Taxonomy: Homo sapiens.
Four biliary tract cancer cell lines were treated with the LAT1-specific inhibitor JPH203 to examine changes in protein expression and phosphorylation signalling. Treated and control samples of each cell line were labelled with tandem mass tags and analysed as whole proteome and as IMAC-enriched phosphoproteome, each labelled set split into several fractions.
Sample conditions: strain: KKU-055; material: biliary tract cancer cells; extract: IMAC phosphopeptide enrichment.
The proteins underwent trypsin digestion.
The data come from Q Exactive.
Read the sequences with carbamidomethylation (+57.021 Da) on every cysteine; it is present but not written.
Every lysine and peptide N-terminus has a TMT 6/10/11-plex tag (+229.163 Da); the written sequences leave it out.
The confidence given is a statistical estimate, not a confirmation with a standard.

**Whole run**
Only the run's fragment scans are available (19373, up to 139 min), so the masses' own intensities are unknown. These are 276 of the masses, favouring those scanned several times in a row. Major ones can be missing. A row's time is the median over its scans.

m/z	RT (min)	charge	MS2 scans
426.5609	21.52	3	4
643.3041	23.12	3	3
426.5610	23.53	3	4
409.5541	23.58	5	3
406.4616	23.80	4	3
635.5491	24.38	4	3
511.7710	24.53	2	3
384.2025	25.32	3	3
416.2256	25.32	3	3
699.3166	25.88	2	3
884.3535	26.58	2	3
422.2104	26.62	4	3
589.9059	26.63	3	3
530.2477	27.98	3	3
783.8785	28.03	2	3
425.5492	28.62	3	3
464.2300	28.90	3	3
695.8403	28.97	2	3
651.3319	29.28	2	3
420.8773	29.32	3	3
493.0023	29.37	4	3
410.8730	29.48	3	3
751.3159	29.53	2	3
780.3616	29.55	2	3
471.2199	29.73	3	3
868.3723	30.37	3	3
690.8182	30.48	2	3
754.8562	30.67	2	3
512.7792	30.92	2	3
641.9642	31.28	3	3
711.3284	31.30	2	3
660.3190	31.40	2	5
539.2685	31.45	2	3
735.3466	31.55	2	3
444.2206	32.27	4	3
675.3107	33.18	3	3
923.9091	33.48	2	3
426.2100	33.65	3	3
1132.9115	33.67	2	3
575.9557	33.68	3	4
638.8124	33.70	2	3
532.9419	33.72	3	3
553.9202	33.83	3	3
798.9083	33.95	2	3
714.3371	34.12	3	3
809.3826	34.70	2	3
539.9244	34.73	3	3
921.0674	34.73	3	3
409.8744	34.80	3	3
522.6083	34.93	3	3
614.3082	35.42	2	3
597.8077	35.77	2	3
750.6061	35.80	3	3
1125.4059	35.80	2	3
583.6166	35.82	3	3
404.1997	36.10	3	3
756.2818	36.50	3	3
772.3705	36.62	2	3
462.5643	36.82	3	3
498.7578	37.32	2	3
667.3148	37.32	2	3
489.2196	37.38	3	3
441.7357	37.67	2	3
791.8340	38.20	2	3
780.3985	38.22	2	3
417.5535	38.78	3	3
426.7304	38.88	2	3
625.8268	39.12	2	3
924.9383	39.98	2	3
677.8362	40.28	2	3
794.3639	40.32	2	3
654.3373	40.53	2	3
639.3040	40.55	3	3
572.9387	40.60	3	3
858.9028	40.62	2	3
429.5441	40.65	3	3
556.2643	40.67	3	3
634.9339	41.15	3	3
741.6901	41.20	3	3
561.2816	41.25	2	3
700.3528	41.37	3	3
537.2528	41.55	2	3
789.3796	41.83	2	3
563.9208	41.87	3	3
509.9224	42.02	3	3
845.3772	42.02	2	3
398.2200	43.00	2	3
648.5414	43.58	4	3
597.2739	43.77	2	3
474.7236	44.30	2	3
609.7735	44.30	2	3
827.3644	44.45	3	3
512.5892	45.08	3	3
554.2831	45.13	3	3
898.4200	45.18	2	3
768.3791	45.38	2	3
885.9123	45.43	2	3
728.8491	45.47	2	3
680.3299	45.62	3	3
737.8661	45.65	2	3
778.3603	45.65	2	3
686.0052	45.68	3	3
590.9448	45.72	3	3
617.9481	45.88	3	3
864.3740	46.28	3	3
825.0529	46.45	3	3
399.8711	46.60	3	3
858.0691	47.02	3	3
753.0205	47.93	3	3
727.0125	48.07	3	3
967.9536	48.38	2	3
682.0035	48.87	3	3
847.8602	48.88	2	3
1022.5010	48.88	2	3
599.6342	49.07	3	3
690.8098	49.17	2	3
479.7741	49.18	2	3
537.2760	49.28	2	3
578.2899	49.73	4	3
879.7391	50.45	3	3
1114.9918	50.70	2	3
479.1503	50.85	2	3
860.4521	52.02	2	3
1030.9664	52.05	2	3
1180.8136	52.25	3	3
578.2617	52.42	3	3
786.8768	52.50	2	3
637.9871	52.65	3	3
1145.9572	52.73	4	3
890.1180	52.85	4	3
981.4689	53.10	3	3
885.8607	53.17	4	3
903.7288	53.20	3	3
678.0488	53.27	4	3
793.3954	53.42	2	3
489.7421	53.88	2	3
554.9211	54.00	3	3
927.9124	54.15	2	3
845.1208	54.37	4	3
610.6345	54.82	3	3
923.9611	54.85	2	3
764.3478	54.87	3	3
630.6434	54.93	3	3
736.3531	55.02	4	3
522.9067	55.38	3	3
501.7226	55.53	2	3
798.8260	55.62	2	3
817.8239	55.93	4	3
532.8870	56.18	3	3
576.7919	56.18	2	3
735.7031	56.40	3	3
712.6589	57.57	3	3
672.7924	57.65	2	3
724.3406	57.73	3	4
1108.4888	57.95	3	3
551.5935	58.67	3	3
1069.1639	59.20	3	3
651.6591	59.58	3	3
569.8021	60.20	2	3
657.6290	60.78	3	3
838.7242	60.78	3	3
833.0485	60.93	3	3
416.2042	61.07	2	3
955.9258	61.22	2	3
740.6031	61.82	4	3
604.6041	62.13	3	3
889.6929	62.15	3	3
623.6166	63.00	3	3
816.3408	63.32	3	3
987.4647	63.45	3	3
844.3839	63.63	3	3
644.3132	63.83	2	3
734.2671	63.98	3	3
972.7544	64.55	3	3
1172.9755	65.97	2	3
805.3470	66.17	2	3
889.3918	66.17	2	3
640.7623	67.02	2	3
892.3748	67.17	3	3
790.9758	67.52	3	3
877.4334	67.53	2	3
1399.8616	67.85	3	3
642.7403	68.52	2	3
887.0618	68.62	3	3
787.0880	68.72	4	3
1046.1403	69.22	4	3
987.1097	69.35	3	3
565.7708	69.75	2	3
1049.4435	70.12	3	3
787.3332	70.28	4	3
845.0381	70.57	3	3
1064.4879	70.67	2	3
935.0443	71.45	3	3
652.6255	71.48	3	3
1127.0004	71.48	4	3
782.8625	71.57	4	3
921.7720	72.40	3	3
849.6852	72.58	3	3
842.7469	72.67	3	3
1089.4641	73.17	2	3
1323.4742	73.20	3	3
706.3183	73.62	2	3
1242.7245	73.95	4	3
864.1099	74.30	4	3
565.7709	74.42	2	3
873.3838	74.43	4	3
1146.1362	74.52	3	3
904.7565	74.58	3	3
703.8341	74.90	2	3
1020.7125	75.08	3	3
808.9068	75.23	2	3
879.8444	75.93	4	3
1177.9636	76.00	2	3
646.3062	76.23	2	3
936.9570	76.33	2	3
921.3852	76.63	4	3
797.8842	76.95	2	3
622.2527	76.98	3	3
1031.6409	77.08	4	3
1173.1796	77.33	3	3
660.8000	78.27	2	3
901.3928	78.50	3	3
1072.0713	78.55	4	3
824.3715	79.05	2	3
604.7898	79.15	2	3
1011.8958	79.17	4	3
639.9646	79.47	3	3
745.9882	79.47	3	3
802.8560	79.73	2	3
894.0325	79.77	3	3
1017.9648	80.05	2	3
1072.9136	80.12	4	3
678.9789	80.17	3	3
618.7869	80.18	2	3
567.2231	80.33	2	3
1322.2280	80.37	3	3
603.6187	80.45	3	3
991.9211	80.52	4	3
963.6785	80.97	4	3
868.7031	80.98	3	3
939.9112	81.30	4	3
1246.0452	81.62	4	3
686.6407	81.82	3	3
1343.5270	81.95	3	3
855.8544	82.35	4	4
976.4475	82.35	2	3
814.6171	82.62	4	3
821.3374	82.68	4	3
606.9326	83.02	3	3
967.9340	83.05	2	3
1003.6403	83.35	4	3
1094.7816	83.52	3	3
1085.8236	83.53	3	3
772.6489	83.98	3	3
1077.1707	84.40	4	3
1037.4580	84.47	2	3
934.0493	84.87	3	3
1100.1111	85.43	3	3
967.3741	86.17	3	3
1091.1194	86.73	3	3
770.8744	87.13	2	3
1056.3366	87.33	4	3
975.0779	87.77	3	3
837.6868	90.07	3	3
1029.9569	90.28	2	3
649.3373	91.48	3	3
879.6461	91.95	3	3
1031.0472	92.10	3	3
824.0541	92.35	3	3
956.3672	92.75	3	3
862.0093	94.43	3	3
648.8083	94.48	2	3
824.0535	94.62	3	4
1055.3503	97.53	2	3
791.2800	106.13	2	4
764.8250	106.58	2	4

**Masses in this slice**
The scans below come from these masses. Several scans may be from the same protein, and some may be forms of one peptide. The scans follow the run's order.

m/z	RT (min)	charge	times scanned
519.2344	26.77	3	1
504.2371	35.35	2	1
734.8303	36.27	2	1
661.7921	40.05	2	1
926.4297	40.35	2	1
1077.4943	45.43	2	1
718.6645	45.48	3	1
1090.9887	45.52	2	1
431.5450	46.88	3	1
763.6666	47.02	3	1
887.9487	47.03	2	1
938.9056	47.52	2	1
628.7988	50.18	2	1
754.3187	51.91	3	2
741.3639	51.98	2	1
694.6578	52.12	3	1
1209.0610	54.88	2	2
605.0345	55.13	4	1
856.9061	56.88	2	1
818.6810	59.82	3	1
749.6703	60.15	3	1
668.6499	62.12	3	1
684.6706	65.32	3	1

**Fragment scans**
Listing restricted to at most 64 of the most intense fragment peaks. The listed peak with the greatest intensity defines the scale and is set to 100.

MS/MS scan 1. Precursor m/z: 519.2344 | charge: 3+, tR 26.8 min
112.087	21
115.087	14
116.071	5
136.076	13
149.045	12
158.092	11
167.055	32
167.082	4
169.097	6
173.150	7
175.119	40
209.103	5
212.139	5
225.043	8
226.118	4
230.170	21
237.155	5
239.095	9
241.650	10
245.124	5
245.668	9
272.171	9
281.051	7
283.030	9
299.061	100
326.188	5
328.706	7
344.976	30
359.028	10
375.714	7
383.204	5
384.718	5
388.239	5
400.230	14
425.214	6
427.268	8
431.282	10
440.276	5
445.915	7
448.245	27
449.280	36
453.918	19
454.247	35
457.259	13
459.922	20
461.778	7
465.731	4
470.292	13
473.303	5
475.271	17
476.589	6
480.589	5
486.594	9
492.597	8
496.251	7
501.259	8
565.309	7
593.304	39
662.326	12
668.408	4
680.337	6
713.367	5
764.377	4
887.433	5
Candidate sequences:
1. SRS[Phospho]RS[Phospho]PAYSR (fair, 80%)
2. S[Phospho]RSRS[Phospho]PAYSR (speculative, 5%)
From: Cyclin-dependent kinase 12 (CDK12, Q9NYV4)
Marked peaks, taking the likeliest candidate: 175.119 = y1, 593.304 = y5, 230.170 = whole tag, 112.087 = Imm-R-17, 136.076 = Imm-Y, 662.326 = y6-98, 158.092 = y1-17, 496.251 = y4, 425.214 = y3, 473.303 = b2, 237.155 = b2^2, 245.124 = y2-17

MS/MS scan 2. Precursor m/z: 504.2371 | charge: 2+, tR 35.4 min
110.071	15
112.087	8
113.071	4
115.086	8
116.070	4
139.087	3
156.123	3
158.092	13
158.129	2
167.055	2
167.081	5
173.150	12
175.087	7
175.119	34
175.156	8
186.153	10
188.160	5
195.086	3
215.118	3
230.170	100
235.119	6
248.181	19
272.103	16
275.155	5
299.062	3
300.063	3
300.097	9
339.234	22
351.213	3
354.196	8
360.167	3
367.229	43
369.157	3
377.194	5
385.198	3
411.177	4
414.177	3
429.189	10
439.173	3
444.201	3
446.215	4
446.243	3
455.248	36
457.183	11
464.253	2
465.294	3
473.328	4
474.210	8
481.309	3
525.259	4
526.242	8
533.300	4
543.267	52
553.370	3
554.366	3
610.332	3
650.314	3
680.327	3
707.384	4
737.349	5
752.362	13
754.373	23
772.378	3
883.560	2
Candidate sequences: unknown

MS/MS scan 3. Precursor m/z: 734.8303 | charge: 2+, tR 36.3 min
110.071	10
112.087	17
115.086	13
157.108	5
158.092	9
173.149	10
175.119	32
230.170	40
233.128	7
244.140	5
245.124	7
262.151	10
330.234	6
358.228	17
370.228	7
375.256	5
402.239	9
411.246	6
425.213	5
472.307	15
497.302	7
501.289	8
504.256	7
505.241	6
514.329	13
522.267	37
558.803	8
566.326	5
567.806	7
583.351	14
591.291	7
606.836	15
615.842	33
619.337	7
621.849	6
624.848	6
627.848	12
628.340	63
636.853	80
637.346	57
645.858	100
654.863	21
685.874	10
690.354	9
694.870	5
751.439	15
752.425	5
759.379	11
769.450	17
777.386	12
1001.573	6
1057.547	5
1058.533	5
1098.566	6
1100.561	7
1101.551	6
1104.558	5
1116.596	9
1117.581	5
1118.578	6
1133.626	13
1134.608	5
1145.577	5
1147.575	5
Candidate sequences:
1. QRS[Phospho]VS[Phospho]PYSR (firm, 99%)
From: Cyclin-dependent kinase 12 (CDK12, Q9NYV4)
Marked peaks: 230.170 = whole tag, 522.267 = y4, 175.119 = y1, 112.087 = Imm-R-17, 358.228 = b1, 583.351 = b3-98, 514.329 = b2, 262.151 = y2, 158.092 = y1-17, 690.354 = y6-98, 591.291 = y5-98, 245.124 = y2-17, 497.302 = b2-17, 504.256 = y4-18, 330.234 = a1, 505.241 = y4-17, 425.213 = y3, 157.108 = y1-18, 244.140 = y2-18

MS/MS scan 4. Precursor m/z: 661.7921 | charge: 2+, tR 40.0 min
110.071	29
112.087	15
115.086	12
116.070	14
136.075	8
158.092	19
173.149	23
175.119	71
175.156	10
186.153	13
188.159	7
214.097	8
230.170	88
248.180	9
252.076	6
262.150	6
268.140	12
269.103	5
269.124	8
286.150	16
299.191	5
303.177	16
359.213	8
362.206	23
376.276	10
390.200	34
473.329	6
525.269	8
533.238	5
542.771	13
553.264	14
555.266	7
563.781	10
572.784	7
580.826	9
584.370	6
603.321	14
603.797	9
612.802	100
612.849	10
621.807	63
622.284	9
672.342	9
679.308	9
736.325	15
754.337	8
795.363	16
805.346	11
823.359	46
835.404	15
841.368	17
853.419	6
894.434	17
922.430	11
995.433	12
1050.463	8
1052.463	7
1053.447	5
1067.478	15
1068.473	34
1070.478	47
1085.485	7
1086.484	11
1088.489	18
Candidate sequences:
1. CYS[Phospho]GGSVQR (good, 95%)
From: Protein FAM53B (FAM53B, Q14153)
Marked peaks: 612.802 = parent-98^2, 230.170 = whole tag, 175.119 = y1, 823.359 = b6-98, 390.200 = b1, 362.206 = a1, 158.092 = y1-17, 286.150 = y2-17, 303.177 = y2, 835.404 = y8-98, 736.325 = b5-98, 112.087 = Imm-R-17, 603.321 = y6, 553.264 = b2, 922.430 = b7-98, 622.284 = b3-98, 672.342 = y7-98, 679.308 = b4-98, 136.075 = Imm-Y, 525.269 = a2

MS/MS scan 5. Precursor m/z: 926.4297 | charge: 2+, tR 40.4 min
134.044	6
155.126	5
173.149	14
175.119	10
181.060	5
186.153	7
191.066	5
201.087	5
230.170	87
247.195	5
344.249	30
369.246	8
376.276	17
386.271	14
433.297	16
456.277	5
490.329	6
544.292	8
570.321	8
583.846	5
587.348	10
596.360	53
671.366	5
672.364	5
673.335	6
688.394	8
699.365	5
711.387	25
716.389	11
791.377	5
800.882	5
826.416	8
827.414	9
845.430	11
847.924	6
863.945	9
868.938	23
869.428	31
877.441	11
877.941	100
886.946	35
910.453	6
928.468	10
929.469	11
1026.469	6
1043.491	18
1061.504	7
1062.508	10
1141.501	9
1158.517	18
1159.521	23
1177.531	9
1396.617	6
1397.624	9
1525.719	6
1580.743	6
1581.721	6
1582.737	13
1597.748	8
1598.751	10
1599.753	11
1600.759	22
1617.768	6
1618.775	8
Candidate sequences:
1. RSNEET[Phospho]DDYGK (firm, 99%)
From: Cyclin-dependent kinase 12 (CDK12, Q9NYV4)
Marked peaks: 230.170 = whole tag, 596.360 = y3, 711.387 = y4, 1159.521 = b8-98 isotope, 1043.491 = b7-98, 1158.517 = b8-98, 376.276 = y1, 433.297 = y2, 386.271 = b1, 877.441 = parent-98^2, 716.389 = b4, 929.469 = b6-98 isotope, 845.430 = b5, 928.468 = b6-98, 587.348 = b3, 827.414 = b5-18, 570.321 = b3-17, 826.416 = y5, 688.394 = a4, 456.277 = b2-17, 699.365 = b4-17

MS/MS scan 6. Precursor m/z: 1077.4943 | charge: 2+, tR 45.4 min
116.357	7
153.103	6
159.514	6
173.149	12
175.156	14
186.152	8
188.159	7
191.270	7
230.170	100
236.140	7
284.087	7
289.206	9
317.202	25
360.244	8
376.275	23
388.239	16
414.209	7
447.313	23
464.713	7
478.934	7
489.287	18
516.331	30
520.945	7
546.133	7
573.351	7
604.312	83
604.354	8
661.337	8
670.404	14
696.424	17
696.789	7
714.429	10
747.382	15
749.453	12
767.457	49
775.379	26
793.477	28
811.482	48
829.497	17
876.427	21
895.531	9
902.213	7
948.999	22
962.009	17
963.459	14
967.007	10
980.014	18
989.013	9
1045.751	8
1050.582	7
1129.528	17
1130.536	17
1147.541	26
Candidate sequences:
1. SATDGNTSTT[Phospho]PPTS[Phospho]AK (fair, 80%)
2. SATDGNTST[Phospho]TPPTS[Phospho]AK (speculative, 10%)
From: Cullin-4B (CUL4B, Q13620)
Marked peaks, taking the likeliest candidate: 230.170 = whole tag, 604.312 = b4, 811.482 = y6-98, 516.331 = y3-98, 775.379 = b6, 1147.541 = b10-98, 317.202 = b1, 447.313 = y2, 376.275 = y1, 876.427 = b7, 489.287 = b3, 388.239 = b2, 747.382 = a6, 963.459 = b8, 714.429 = y5-98, 289.206 = a1, 661.337 = b5, 360.244 = a2

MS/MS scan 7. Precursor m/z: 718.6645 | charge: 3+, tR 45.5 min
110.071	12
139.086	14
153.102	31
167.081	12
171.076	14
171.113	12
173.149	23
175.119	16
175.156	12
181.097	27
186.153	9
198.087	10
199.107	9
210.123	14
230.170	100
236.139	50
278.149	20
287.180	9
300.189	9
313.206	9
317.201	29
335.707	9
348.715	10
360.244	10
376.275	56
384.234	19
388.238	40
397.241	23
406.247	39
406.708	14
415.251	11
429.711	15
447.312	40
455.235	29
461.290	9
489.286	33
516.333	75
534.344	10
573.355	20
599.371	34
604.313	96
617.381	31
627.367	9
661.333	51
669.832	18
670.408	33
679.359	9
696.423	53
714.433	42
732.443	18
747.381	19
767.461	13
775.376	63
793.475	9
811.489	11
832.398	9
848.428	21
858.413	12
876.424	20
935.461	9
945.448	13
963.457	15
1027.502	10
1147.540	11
Candidate sequences:
1. SATDGNTSTT[Phospho]PPTS[Phospho]AK (tentative, 40%)
2. SATDGNTSTT[Phospho]PPT[Phospho]SAK (speculative, 35%)
3. SATDGNTST[Phospho]TPPTS[Phospho]AK (speculative, 10%)
4. SATDGNTST[Phospho]TPPT[Phospho]SAK (speculative, 5%)
From: Cullin-4B (CUL4B, Q13620)
Marked peaks, taking the likeliest candidate: 230.170 = whole tag, 604.313 = b4, 516.333 = y3-98, 775.376 = b6, 376.275 = y1, 661.333 = b5, 714.433 = y5-98, 447.312 = y2, 388.238 = b2, 406.247 = y6-98^2, 489.286 = b3, 617.381 = y4-98, 455.235 = y6^2, 317.201 = b1, 181.097 = internal PT-18, 848.428 = a7, 876.424 = b7, 747.381 = a6, 963.457 = b8, 406.708 = y5^2, 945.448 = b8-18, 171.113 = internal PT-28, 858.413 = b7-18, 1147.540 = b10-98, 811.489 = y6-98, 360.244 = a2, 199.107 = internal PT, 461.290 = a3, 935.461 = a8

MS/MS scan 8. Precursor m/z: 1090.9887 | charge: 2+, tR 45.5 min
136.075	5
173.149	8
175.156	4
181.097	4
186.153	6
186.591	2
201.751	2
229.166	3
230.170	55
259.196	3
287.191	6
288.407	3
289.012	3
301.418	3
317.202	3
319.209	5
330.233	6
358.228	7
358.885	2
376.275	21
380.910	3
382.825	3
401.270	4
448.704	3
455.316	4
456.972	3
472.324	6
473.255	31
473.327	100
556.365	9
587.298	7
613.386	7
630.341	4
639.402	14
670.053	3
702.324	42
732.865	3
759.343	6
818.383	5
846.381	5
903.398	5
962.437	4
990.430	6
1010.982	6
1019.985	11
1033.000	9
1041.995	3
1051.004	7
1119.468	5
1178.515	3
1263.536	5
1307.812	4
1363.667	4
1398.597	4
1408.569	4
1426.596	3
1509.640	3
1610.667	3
Candidate sequences:
1. GADNDGSGSESGYTT[Phospho]PK (good, 95%)
From: FMR1-interacting protein NUFIP2 (NUFIP2, Q7Z417)
Marked peaks: 473.327 = y2, 230.170 = whole tag, 702.324 = b5, 473.255 = b3, 376.275 = y1, 556.365 = y3-98, 587.298 = b4, 358.228 = b2, 287.191 = b1, 330.233 = a2, 990.430 = b9, 759.343 = b6, 1119.468 = b10, 1263.536 = b12, 846.381 = b7, 818.383 = a7, 903.398 = b8, 136.075 = Imm-Y, 1398.597 = a13, 962.437 = a9, 1408.569 = b13-18, 455.316 = y2-18, 1509.640 = b14-18, 1610.667 = b15-98, 1041.995 = parent-98^2, 259.196 = a1, 1426.596 = b13

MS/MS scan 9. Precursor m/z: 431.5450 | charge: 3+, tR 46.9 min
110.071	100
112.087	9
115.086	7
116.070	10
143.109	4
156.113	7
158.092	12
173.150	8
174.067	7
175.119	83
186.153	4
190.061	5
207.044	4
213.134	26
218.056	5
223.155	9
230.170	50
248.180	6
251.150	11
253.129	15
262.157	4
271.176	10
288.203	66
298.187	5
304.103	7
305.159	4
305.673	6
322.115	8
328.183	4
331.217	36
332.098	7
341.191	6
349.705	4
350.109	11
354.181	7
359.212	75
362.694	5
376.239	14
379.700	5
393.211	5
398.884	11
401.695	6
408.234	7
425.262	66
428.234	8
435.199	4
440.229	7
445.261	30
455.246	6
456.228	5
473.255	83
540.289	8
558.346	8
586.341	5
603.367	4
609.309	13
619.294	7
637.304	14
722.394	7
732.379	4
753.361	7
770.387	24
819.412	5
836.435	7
Candidate sequences:
1. ENLS[Phospho]DHLR (firm, 99%)
From: NK-tumor recognition protein (NKTR, P30414)
Marked peaks: 110.071 = Imm-H, 473.255 = b2, 175.119 = y1, 359.212 = b1, 425.262 = y3, 288.203 = y2, 230.170 = whole tag, 331.217 = a1, 445.261 = a2, 213.134 = y3^2, 770.387 = b5-98, 609.309 = y5-98, 158.092 = y1-17, 251.150 = internal HL, 398.884 = parent-98^3, 271.176 = y2-17, 223.155 = internal HL-28, 112.087 = Imm-R-17, 540.289 = y4, 558.346 = a3, 408.234 = y3-17, 836.435 = y7-98, 722.394 = y6-98, 455.246 = b2-18, 586.341 = b3, 456.228 = b2-17, 305.159 = y5-98^2

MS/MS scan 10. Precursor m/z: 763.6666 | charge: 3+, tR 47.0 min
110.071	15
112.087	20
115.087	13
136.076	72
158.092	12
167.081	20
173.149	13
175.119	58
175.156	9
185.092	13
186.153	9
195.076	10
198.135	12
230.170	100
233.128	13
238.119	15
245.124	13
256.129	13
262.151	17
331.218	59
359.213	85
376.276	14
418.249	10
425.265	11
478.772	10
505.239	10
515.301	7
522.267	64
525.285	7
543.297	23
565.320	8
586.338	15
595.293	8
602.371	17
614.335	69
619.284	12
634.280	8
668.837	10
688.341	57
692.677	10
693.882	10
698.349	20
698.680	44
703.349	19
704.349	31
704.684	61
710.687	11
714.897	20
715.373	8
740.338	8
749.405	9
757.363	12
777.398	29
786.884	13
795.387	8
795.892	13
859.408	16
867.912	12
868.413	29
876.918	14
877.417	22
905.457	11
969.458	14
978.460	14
Candidate sequences:
1. EPSAYQSSTRS[Phospho]PS[Phospho]PYSR (good, 95%)
From: Cyclin-dependent kinase 12 (CDK12, Q9NYV4)
Marked peaks: 230.170 = whole tag, 359.213 = b1, 136.076 = Imm-Y, 614.335 = b4, 522.267 = y4, 331.218 = a1, 175.119 = y1, 688.341 = y6-98, 777.398 = b5, 543.297 = b3, 112.087 = Imm-R-17, 167.081 = internal PS-18, 703.349 = b11-98^2, 262.151 = y2, 586.338 = a4, 238.119 = internal PSA-18, 185.092 = internal PS, 245.124 = y2-17, 256.129 = internal PSA, 158.092 = y1-17, 905.457 = b6, 668.837 = b10^2, 505.239 = y4-17, 749.405 = a5, 634.280 = internal PSAYQS, 515.301 = a3, 525.285 = b3-18

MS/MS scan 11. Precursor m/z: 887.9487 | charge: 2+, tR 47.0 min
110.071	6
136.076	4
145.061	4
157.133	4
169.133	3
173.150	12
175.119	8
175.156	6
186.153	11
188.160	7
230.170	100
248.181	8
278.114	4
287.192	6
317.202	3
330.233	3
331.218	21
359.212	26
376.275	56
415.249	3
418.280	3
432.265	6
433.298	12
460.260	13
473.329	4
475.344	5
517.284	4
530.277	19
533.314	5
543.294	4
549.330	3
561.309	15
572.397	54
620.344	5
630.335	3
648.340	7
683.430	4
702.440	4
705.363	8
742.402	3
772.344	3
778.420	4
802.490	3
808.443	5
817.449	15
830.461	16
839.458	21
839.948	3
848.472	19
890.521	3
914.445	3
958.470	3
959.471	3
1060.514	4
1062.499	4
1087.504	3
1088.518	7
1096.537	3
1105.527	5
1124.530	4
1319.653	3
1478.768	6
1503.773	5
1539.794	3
Candidate sequences:
1. ETTSGTS[Phospho]TEPVK (tentative, 55%)
2. ETTSGT[Phospho]STEPVK (tentative, 40%)
From: Cyclin-dependent kinase 12 (CDK12, Q9NYV4)
Marked peaks, taking the likeliest candidate: 230.170 = whole tag, 376.275 = y1, 572.397 = y3, 359.212 = b1, 331.218 = a1, 561.309 = b3, 460.260 = b2, 705.363 = b5, 648.340 = b4, 432.265 = a2, 1105.527 = b9-98, 475.344 = y2, 620.344 = a4, 533.314 = a3, 683.430 = y4-18, 543.294 = b3-18, 630.335 = b4-18, 802.490 = y5

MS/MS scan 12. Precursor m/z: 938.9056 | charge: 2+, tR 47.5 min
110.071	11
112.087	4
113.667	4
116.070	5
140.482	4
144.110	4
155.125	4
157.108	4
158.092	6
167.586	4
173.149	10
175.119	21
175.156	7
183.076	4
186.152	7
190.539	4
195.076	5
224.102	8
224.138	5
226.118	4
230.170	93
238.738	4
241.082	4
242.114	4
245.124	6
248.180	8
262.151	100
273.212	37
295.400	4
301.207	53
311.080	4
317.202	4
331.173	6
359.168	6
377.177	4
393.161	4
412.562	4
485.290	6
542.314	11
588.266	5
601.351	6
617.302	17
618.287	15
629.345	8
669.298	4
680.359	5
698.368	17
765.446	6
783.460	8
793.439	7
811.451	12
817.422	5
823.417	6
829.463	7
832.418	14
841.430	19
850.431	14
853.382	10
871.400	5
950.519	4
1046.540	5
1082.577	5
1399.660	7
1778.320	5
Candidate sequences:
1. APSGSSLPS[Phospho]S[Phospho]PGSNSR (good, 85%)
2. APSGSS[Phospho]LPSS[Phospho]PGSNSR (speculative, 5%)
From: BTB/POZ domain-containing protein 9 (BTBD9, Q96Q07)
Marked peaks, taking the likeliest candidate: 262.151 = y2, 230.170 = whole tag, 301.207 = b1, 273.212 = a1, 175.119 = y1, 698.368 = b6-18, 617.302 = y6, 811.451 = b7-18, 542.314 = b4, 224.102 = internal PSG-18, 629.345 = b5, 829.463 = b7, 601.351 = a5, 359.168 = y3-17, 245.124 = y2-17, 158.092 = y1-17, 485.290 = b3, 157.108 = y1-18, 242.114 = internal PSG, 112.087 = Imm-R-17

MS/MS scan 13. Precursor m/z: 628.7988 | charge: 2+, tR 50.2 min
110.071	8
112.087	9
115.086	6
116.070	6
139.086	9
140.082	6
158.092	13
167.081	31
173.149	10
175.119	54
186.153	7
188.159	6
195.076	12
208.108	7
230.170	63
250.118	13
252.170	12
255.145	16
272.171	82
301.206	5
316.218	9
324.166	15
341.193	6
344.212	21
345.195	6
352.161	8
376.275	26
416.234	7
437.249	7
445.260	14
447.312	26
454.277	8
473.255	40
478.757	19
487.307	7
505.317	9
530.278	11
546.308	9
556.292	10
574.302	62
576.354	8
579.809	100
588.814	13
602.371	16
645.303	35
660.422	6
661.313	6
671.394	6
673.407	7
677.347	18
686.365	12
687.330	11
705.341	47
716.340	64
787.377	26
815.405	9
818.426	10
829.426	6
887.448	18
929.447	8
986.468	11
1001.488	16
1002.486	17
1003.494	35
Candidate sequences:
1. NETMLS[Phospho]PR (firm, 99%)
From: Retinoblastoma-like protein 2 (RBL2, Q08999)
Marked peaks: 579.809 = parent-98^2, 272.171 = y2, 230.170 = whole tag, 574.302 = b3, 175.119 = y1, 705.341 = b4, 473.255 = b2, 344.212 = b1, 887.448 = b6-98, 677.347 = a4, 255.145 = y2-17, 445.260 = a2, 158.092 = y1-17, 686.365 = y6-98, 687.330 = b4-18, 818.426 = b5, 556.292 = b3-18, 546.308 = a3, 316.218 = a1, 112.087 = Imm-R-17, 815.405 = y7-98, 454.277 = y4-98, 341.193 = y3-98

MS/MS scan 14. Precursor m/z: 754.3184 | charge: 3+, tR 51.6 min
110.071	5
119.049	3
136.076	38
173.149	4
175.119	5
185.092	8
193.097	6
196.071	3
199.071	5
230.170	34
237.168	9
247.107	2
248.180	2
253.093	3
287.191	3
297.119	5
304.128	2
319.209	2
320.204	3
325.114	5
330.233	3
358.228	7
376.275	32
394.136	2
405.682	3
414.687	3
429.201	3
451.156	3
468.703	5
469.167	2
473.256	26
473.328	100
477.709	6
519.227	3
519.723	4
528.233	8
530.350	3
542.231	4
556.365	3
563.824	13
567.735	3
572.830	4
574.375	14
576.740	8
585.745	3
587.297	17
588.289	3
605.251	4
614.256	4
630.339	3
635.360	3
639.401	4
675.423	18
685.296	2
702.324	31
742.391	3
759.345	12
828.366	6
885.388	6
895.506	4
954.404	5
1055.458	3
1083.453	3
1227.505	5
Against scan 8, this peptide measures about 79.97 Da heavier. Recurring here: that scan's b1, b2, b3, b4, b5, b6, y1 and y2.
Candidate sequences:
1. GADNDGS[Phospho]GSES[Phospho]GYTTPK (tentative, 50%)
2. GADNDGS[Phospho]GS[Phospho]ESGYTTPK (tentative, 40%)
From: FMR1-interacting protein NUFIP2 (NUFIP2, Q7Z417)
Marked peaks, taking the likeliest candidate: 473.328 = y2, 136.076 = Imm-Y, 230.170 = whole tag, 376.275 = y1, 702.324 = b5, 473.256 = b3, 675.423 = y4, 587.297 = b4, 574.375 = y3, 759.345 = b6, 237.168 = y2^2, 358.228 = b2, 885.388 = b8-98, 828.366 = b7-98, 895.506 = y6, 287.191 = b1, 330.233 = a2, 556.365 = y3-18, 685.296 = b5-17

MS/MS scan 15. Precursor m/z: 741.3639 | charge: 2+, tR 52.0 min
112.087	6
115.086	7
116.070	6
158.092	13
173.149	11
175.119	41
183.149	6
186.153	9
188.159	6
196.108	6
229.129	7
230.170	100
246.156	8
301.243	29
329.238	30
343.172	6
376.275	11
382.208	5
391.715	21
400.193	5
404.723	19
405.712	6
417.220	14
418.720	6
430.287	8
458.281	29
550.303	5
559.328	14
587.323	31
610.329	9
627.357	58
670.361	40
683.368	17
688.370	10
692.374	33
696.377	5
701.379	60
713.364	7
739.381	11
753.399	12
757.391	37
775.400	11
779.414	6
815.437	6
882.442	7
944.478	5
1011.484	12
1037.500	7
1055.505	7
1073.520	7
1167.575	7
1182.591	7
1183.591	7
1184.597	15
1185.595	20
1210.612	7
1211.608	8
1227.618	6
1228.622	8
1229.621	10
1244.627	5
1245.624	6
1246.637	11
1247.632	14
Candidate sequences:
1. VEETS[Phospho]PLGNAR (firm, 98%)
From: NK-tumor recognition protein (NKTR, P30414)
Marked peaks: 230.170 = whole tag, 627.357 = y6, 175.119 = y1, 670.361 = b4-18, 757.391 = b5-98, 692.374 = parent-98^2, 587.323 = b3, 329.238 = b1, 301.243 = a1, 458.281 = b2, 559.328 = a3, 417.220 = y4, 158.092 = y1-17, 688.370 = b4, 610.329 = y6-17, 246.156 = y2, 430.287 = a2, 229.129 = y2-17, 1055.505 = y10-98, 343.172 = y3-17, 112.087 = Imm-R-17, 696.377 = y7-98, 400.193 = y4-17, 382.208 = internal PLGN

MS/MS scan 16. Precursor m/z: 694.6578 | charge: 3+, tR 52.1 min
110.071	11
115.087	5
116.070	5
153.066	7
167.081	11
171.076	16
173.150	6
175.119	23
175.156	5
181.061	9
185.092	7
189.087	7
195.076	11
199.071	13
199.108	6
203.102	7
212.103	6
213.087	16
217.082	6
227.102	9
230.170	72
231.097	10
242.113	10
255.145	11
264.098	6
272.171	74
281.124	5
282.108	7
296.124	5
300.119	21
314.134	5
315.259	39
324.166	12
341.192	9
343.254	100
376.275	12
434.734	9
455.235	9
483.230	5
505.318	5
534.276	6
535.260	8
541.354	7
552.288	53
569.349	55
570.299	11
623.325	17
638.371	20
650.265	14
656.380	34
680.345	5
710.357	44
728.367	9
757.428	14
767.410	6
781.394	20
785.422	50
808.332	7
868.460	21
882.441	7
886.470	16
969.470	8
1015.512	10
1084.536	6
Candidate sequences:
1. IPESETESTASAPNS[Phospho]PR (firm, 99%)
From: Son of sevenless homolog 1 (SOS1, Q07889)
Marked peaks: 343.254 = b1, 272.171 = y2, 230.170 = whole tag, 569.349 = b3, 552.288 = y5-98, 785.422 = b5, 710.357 = y7-98, 315.259 = a1, 656.380 = b4, 175.119 = y1, 868.460 = b6-18, 638.371 = b4-18, 781.394 = y8-98, 623.325 = y6-98, 213.087 = internal ET-18, 171.076 = internal ST-18, 886.470 = b6, 650.265 = y5, 757.428 = a5, 199.071 = internal ES-18, 255.145 = y2-17, 231.097 = internal ET, 1015.512 = b7, 341.192 = y3-98, 227.102 = internal PE, 455.235 = y4-98, 969.470 = y10-98, 541.354 = a3, 882.441 = y9-98, 189.087 = internal ST, 808.332 = y7, 203.102 = internal ET-28, 212.103 = internal PN, 1084.536 = b8-18, 767.410 = b5-18, 217.082 = internal ES, 199.108 = internal PE-28, 314.134 = internal PES, 296.124 = internal PES-18

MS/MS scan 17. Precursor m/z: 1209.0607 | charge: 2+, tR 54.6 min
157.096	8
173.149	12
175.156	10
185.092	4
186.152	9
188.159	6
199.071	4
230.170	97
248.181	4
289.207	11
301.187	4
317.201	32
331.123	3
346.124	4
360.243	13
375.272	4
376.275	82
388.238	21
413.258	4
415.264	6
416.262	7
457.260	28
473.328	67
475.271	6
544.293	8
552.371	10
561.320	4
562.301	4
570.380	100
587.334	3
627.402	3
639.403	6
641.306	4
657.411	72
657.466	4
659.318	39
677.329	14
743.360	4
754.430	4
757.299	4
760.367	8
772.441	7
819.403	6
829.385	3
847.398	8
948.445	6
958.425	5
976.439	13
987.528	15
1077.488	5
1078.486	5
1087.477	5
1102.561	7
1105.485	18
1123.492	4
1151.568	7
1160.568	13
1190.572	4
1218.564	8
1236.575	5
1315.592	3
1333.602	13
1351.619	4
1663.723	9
Candidate sequences:
1. SASSDT[Phospho]SEELNSQDSPPK (tentative, 50%)
2. SASSDTS[Phospho]EELNSQDSPPK (tentative, 40%)
3. SASSDTSEELNS[Phospho]QDSPPK (speculative, 10%)
From: Na(+)/H(+) exchange regulatory cofactor NHE-RF1 (NHERF1, O14745)
Marked peaks, taking the likeliest candidate: 570.380 = y3, 230.170 = whole tag, 376.275 = y1, 657.411 = y4, 473.328 = y2, 659.318 = b5-18, 317.201 = b1, 457.260 = b3-18, 388.238 = b2, 1105.485 = b9-98, 987.528 = y7, 677.329 = b5, 976.439 = b8-98, 360.243 = a2, 289.207 = a1, 552.371 = y3-18, 544.293 = b4-18, 1218.564 = b10-98, 157.096 = internal SP-28, 760.367 = b6-98, 847.398 = b7-98, 772.441 = y5, 475.271 = b3, 639.403 = y4-18, 346.124 = internal SEE, 754.430 = y5-18, 185.092 = internal SP, 562.301 = b4, 331.123 = internal SQD

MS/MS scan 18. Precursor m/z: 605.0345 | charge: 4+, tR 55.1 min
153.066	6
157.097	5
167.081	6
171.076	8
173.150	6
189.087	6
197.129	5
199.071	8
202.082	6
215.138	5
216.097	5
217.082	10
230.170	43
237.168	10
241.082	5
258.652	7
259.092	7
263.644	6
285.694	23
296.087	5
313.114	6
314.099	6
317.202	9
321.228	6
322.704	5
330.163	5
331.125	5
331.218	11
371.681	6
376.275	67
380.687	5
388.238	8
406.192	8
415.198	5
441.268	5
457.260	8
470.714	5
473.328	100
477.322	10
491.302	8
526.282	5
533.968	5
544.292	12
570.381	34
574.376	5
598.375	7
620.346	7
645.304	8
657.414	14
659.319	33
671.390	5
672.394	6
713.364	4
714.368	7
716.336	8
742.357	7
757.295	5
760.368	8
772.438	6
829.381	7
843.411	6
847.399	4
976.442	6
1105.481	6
Candidate sequences:
1. SAS[Phospho]SDTSEELNSQDSPPK (good, 85%)
2. SASS[Phospho]DTSEELNSQDSPPK (speculative, 15%)
From: Na(+)/H(+) exchange regulatory cofactor NHE-RF1 (NHERF1, O14745)
Marked peaks, taking the likeliest candidate: 473.328 = y2, 376.275 = y1, 230.170 = whole tag, 570.381 = y3, 659.319 = b5-98, 285.694 = y3^2, 657.414 = y4, 544.292 = b4-98, 217.082 = internal DT, 237.168 = y2^2, 317.202 = b1, 199.071 = internal DT-18, 171.076 = internal TS-18, 457.260 = b3-98, 760.368 = b6-98, 388.238 = b2, 259.092 = internal EE, 202.082 = internal NS, 976.442 = b8-98, 772.438 = y5, 189.087 = internal TS, 1105.481 = b9-98, 313.114 = internal SQD-18, 757.295 = b5, 241.082 = internal EE-18, 216.097 = internal SQ, 331.125 = internal SQD, 847.399 = b7-98

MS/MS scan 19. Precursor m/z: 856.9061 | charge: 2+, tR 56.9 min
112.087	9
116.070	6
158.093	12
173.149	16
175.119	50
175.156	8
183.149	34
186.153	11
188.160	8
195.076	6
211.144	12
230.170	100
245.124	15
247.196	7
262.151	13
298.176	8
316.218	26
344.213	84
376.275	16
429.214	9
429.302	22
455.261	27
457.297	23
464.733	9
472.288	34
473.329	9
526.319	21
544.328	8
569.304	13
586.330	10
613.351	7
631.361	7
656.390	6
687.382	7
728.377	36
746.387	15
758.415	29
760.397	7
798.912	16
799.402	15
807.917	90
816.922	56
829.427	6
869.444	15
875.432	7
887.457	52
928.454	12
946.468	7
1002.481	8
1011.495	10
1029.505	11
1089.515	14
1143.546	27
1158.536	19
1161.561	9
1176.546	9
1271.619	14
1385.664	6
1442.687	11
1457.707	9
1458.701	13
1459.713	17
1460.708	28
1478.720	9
Candidate sequences:
1. NLS[Phospho]SDEATNPISR (fair, 75%)
2. NLSS[Phospho]DEATNPISR (speculative, 20%)
From: FMR1-interacting protein NUFIP2 (NUFIP2, Q7Z417)
Marked peaks, taking the likeliest candidate: 230.170 = whole tag, 807.917 = parent-98^2, 344.213 = b1, 887.457 = y8, 175.119 = y1, 728.377 = b5-98, 472.288 = y4, 183.149 = internal PI-28, 758.415 = y7, 455.261 = y4-17, 1143.546 = b9-98, 316.218 = a1, 457.297 = b2, 429.302 = a2, 526.319 = b3-98, 1158.536 = y11-98, 245.124 = y2-17, 869.444 = y8-18, 1089.515 = y10, 1271.619 = y12-98, 262.151 = y2, 569.304 = y5-17, 928.454 = b7-98, 158.093 = y1-17, 211.144 = internal PI, 1029.505 = b8-98, 586.330 = y5, 112.087 = Imm-R-17, 298.176 = internal PIS, 1002.481 = y9, 687.382 = y6, 613.351 = b4-98

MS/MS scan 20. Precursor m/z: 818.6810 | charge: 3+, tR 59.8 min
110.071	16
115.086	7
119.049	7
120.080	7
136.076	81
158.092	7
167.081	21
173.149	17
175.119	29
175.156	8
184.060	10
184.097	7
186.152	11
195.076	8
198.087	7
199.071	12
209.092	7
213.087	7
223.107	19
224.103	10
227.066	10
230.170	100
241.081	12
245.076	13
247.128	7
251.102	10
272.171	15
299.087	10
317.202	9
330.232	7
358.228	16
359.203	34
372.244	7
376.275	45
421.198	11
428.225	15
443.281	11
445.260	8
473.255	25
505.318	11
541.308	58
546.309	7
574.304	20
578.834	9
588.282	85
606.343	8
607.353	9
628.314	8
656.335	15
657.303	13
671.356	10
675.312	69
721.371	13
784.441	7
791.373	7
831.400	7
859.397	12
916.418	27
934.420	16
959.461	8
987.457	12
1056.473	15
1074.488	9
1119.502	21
Candidate sequences:
1. QDDSPSGASYGQDYDLS[Phospho]PSR (firm, 98%)
From: Cyclin-dependent kinase 12 (CDK12, Q9NYV4)
Marked peaks: 230.170 = whole tag, 588.282 = b3, 136.076 = Imm-Y, 675.312 = b4, 541.308 = y5-98, 359.203 = y3, 175.119 = y1, 916.418 = b7, 473.255 = b2, 1119.502 = y10-98, 223.107 = internal SY-28, 934.420 = y8-98, 358.228 = b1, 1056.473 = b9-18, 656.335 = y6-98, 428.225 = y4-98, 657.303 = b4-18, 859.397 = b6, 987.457 = b8, 251.102 = internal SY, 1074.488 = b9, 959.461 = a8, 445.260 = a2, 158.092 = y1-17, 831.400 = a6, 330.232 = a1

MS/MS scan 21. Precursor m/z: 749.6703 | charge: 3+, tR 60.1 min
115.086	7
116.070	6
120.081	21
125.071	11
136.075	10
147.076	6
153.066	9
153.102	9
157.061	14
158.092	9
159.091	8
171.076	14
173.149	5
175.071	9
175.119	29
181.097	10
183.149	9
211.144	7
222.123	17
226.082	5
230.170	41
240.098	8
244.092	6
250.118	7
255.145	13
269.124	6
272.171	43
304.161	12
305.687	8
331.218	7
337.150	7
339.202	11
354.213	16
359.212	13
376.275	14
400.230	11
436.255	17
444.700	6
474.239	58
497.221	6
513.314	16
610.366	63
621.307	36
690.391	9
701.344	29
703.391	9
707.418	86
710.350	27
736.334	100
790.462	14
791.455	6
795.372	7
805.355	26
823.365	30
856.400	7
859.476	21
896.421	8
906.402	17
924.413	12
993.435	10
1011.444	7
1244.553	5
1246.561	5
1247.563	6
Candidate sequences:
1. EDFDSTSSSSST[Phospho]PPLQPR (fair, 75%)
2. EDFDSTSSSSS[Phospho]TPPLQPR (speculative, 5%)
3. EDFDSTSSSS[Phospho]STPPLQPR (speculative, 5%)
From: Cullin-4B (CUL4B, Q13620)
Marked peaks, taking the likeliest candidate: 736.334 = b4, 707.418 = y6, 610.366 = y5, 474.239 = b2, 272.171 = y2, 230.170 = whole tag, 621.307 = b3, 823.365 = b5, 175.119 = y1, 805.355 = b5-18, 120.081 = Imm-F, 436.255 = internal PPLQ, 906.402 = b6-18, 354.213 = y6^2, 513.314 = y4, 157.061 = internal SS-18, 790.462 = y7-98, 359.212 = b1, 255.145 = y2-17, 924.413 = b6, 400.230 = y3, 339.202 = internal PLQ, 993.435 = b7-18, 158.092 = y1-17, 183.149 = internal PL-28, 690.391 = y6-17, 175.071 = internal SS, 305.687 = y5^2, 896.421 = a6, 331.218 = a1, 795.372 = a5, 1011.444 = b7, 211.144 = internal PL, 147.076 = internal SS-28

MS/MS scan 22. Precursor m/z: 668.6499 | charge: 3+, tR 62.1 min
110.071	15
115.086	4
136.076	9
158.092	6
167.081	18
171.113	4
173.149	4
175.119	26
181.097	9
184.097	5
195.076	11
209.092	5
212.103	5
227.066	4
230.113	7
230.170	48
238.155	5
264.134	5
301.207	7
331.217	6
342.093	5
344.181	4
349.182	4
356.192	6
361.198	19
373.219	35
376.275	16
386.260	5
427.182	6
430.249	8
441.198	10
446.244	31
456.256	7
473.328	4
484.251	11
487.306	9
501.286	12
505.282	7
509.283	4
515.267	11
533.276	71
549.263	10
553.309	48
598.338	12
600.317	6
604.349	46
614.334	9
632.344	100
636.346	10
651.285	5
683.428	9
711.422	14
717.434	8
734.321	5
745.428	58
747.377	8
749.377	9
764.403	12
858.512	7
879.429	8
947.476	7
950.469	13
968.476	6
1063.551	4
Candidate sequences:
1. TDSVIIADQT[Phospho]PT[Phospho]PTR (firm, 98%)
From: Cyclic AMP-dependent transcription factor ATF-7 (ATF7, P17544)
Marked peaks: 632.344 = b4, 533.276 = b3, 745.428 = b5, 230.170 = whole tag, 553.309 = y5-98, 604.349 = a4, 373.219 = y3, 446.244 = b2, 175.119 = y1, 515.267 = b3-18, 614.334 = b4-18, 717.434 = a5, 505.282 = a3, 858.512 = b6, 456.256 = y4-98, 158.092 = y1-17, 356.192 = y3-17, 331.217 = b1, 651.285 = y5, 734.321 = y6-98

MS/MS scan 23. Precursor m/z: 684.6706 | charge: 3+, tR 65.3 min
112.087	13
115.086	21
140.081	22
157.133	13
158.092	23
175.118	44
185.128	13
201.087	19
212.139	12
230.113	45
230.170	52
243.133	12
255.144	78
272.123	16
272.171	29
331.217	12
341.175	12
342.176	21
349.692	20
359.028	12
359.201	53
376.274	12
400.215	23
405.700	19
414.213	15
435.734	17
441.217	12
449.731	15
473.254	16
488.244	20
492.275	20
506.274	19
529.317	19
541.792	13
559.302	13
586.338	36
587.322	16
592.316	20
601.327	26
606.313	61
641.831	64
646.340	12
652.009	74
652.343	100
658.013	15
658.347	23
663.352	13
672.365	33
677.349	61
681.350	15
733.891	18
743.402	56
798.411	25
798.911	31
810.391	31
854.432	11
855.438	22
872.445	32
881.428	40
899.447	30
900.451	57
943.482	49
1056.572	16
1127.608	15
Candidate sequences:
1. ENS[Phospho]REALAEAALESPR (firm, 99%)
From: Na(+)/H(+) exchange regulatory cofactor NHE-RF1 (NHERF1, O14745)
Marked peaks: 652.343 = parent-98^3 isotope, 255.144 = y2-17, 652.009 = parent-98^3, 641.831 = b10-98^2, 677.349 = b11-98^2, 606.313 = b9-98^2, 743.402 = y7, 359.201 = y3, 230.170 = whole tag, 943.482 = y9, 175.118 = y1, 672.365 = y6, 872.445 = y8, 798.911 = b13-98^2 isotope, 272.171 = y2, 601.327 = y5, 798.411 = b13-98^2, 158.092 = y1-17, 342.176 = y3-17, 488.244 = y4, 349.692 = b4-98^2, 201.087 = internal EA, 506.274 = b7-98^2, 733.891 = b12-98^2, 1056.572 = y10, 473.254 = b2, 272.123 = internal AEA, 414.213 = b5-98^2, 449.731 = b6-98^2, 1127.608 = y11, 112.087 = Imm-R-17, 541.792 = b8-98^2, 157.133 = internal AL-28, 185.128 = internal AL, 243.133 = internal LE, 331.217 = a1, 854.432 = y8-18

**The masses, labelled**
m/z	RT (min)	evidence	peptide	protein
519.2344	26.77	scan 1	SRS[Phospho]RS[Phospho]PAYSR (site uncertain)	CDK12
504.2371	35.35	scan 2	unknown	-
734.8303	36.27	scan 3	QRS[Phospho]VS[Phospho]PYSR	CDK12
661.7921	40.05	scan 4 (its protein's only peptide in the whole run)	CYS[Phospho]GGSVQR	FAM53B (rests on one peptide)
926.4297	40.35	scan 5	RSNEET[Phospho]DDYGK	CDK12
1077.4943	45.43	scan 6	SATDGNTSTT[Phospho]PPTS[Phospho]AK (site uncertain)	CUL4B
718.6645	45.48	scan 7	SATDGNTSTT[Phospho]PPTS[Phospho]AK (site uncertain)	CUL4B
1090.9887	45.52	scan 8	GADNDGSGSESGYTT[Phospho]PK	NUFIP2
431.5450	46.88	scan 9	ENLS[Phospho]DHLR	NKTR
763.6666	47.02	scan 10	EPSAYQSSTRS[Phospho]PS[Phospho]PYSR	CDK12
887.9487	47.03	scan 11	ETTSGTS[Phospho]TEPVK (site uncertain)	CDK12
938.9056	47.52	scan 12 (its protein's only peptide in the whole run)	APSGSSLPS[Phospho]S[Phospho]PGSNSR (site uncertain)	BTBD9 (rests on one peptide)
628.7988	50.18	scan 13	NETMLS[Phospho]PR	RBL2
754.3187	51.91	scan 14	GADNDGS[Phospho]GSES[Phospho]GYTTPK (site uncertain)	NUFIP2
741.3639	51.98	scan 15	VEETS[Phospho]PLGNAR	NKTR
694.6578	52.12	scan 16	IPESETESTASAPNS[Phospho]PR	SOS1
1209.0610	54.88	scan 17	SASSDT[Phospho]SEELNSQDSPPK (site uncertain)	NHERF1
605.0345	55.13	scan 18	SAS[Phospho]SDTSEELNSQDSPPK (site uncertain)	NHERF1
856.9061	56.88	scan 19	NLS[Phospho]SDEATNPISR (site uncertain)	NUFIP2
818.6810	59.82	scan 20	QDDSPSGASYGQDYDLS[Phospho]PSR	CDK12
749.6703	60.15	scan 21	EDFDSTSSSSST[Phospho]PPLQPR (site uncertain)	CUL4B
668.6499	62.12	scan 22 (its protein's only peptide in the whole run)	TDSVIIADQT[Phospho]PT[Phospho]PTR	ATF7 (rests on one peptide)
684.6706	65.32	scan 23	ENS[Phospho]REALAEAALESPR	NHERF1

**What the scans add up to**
- Scans 1, 3, 5, 10, 11 and 20: 6 peptides of Cyclin-dependent kinase 12 (CDK12, Q9NYV4). These scans cover residues 153-163, 233-252, 281-297, 299-307, 355-364 and 1069-1080 of its 1490 residues.
- Scans 6, 7 and 21: 2 peptides of Cullin-4B (CUL4B, Q13620). These scans cover residues 40-55 and 74-91 of its 913 residues.
- Scans 8, 14 and 19: 2 peptides of FMR1-interacting protein NUFIP2 (NUFIP2, Q7Z417). These scans cover residues 110-122 and 206-222 of its 695 residues.
- Scans 9 and 15: 2 peptides of NK-tumor recognition protein (NKTR, P30414). These scans cover residues 863-870 and 1142-1152 of its 1462 residues.
- Scans 17, 18 and 23: 2 peptides of Na(+)/H(+) exchange regulatory cofactor NHE-RF1 (NHERF1, O14745). These scans cover residues 267-282 and 288-305 of its 358 residues.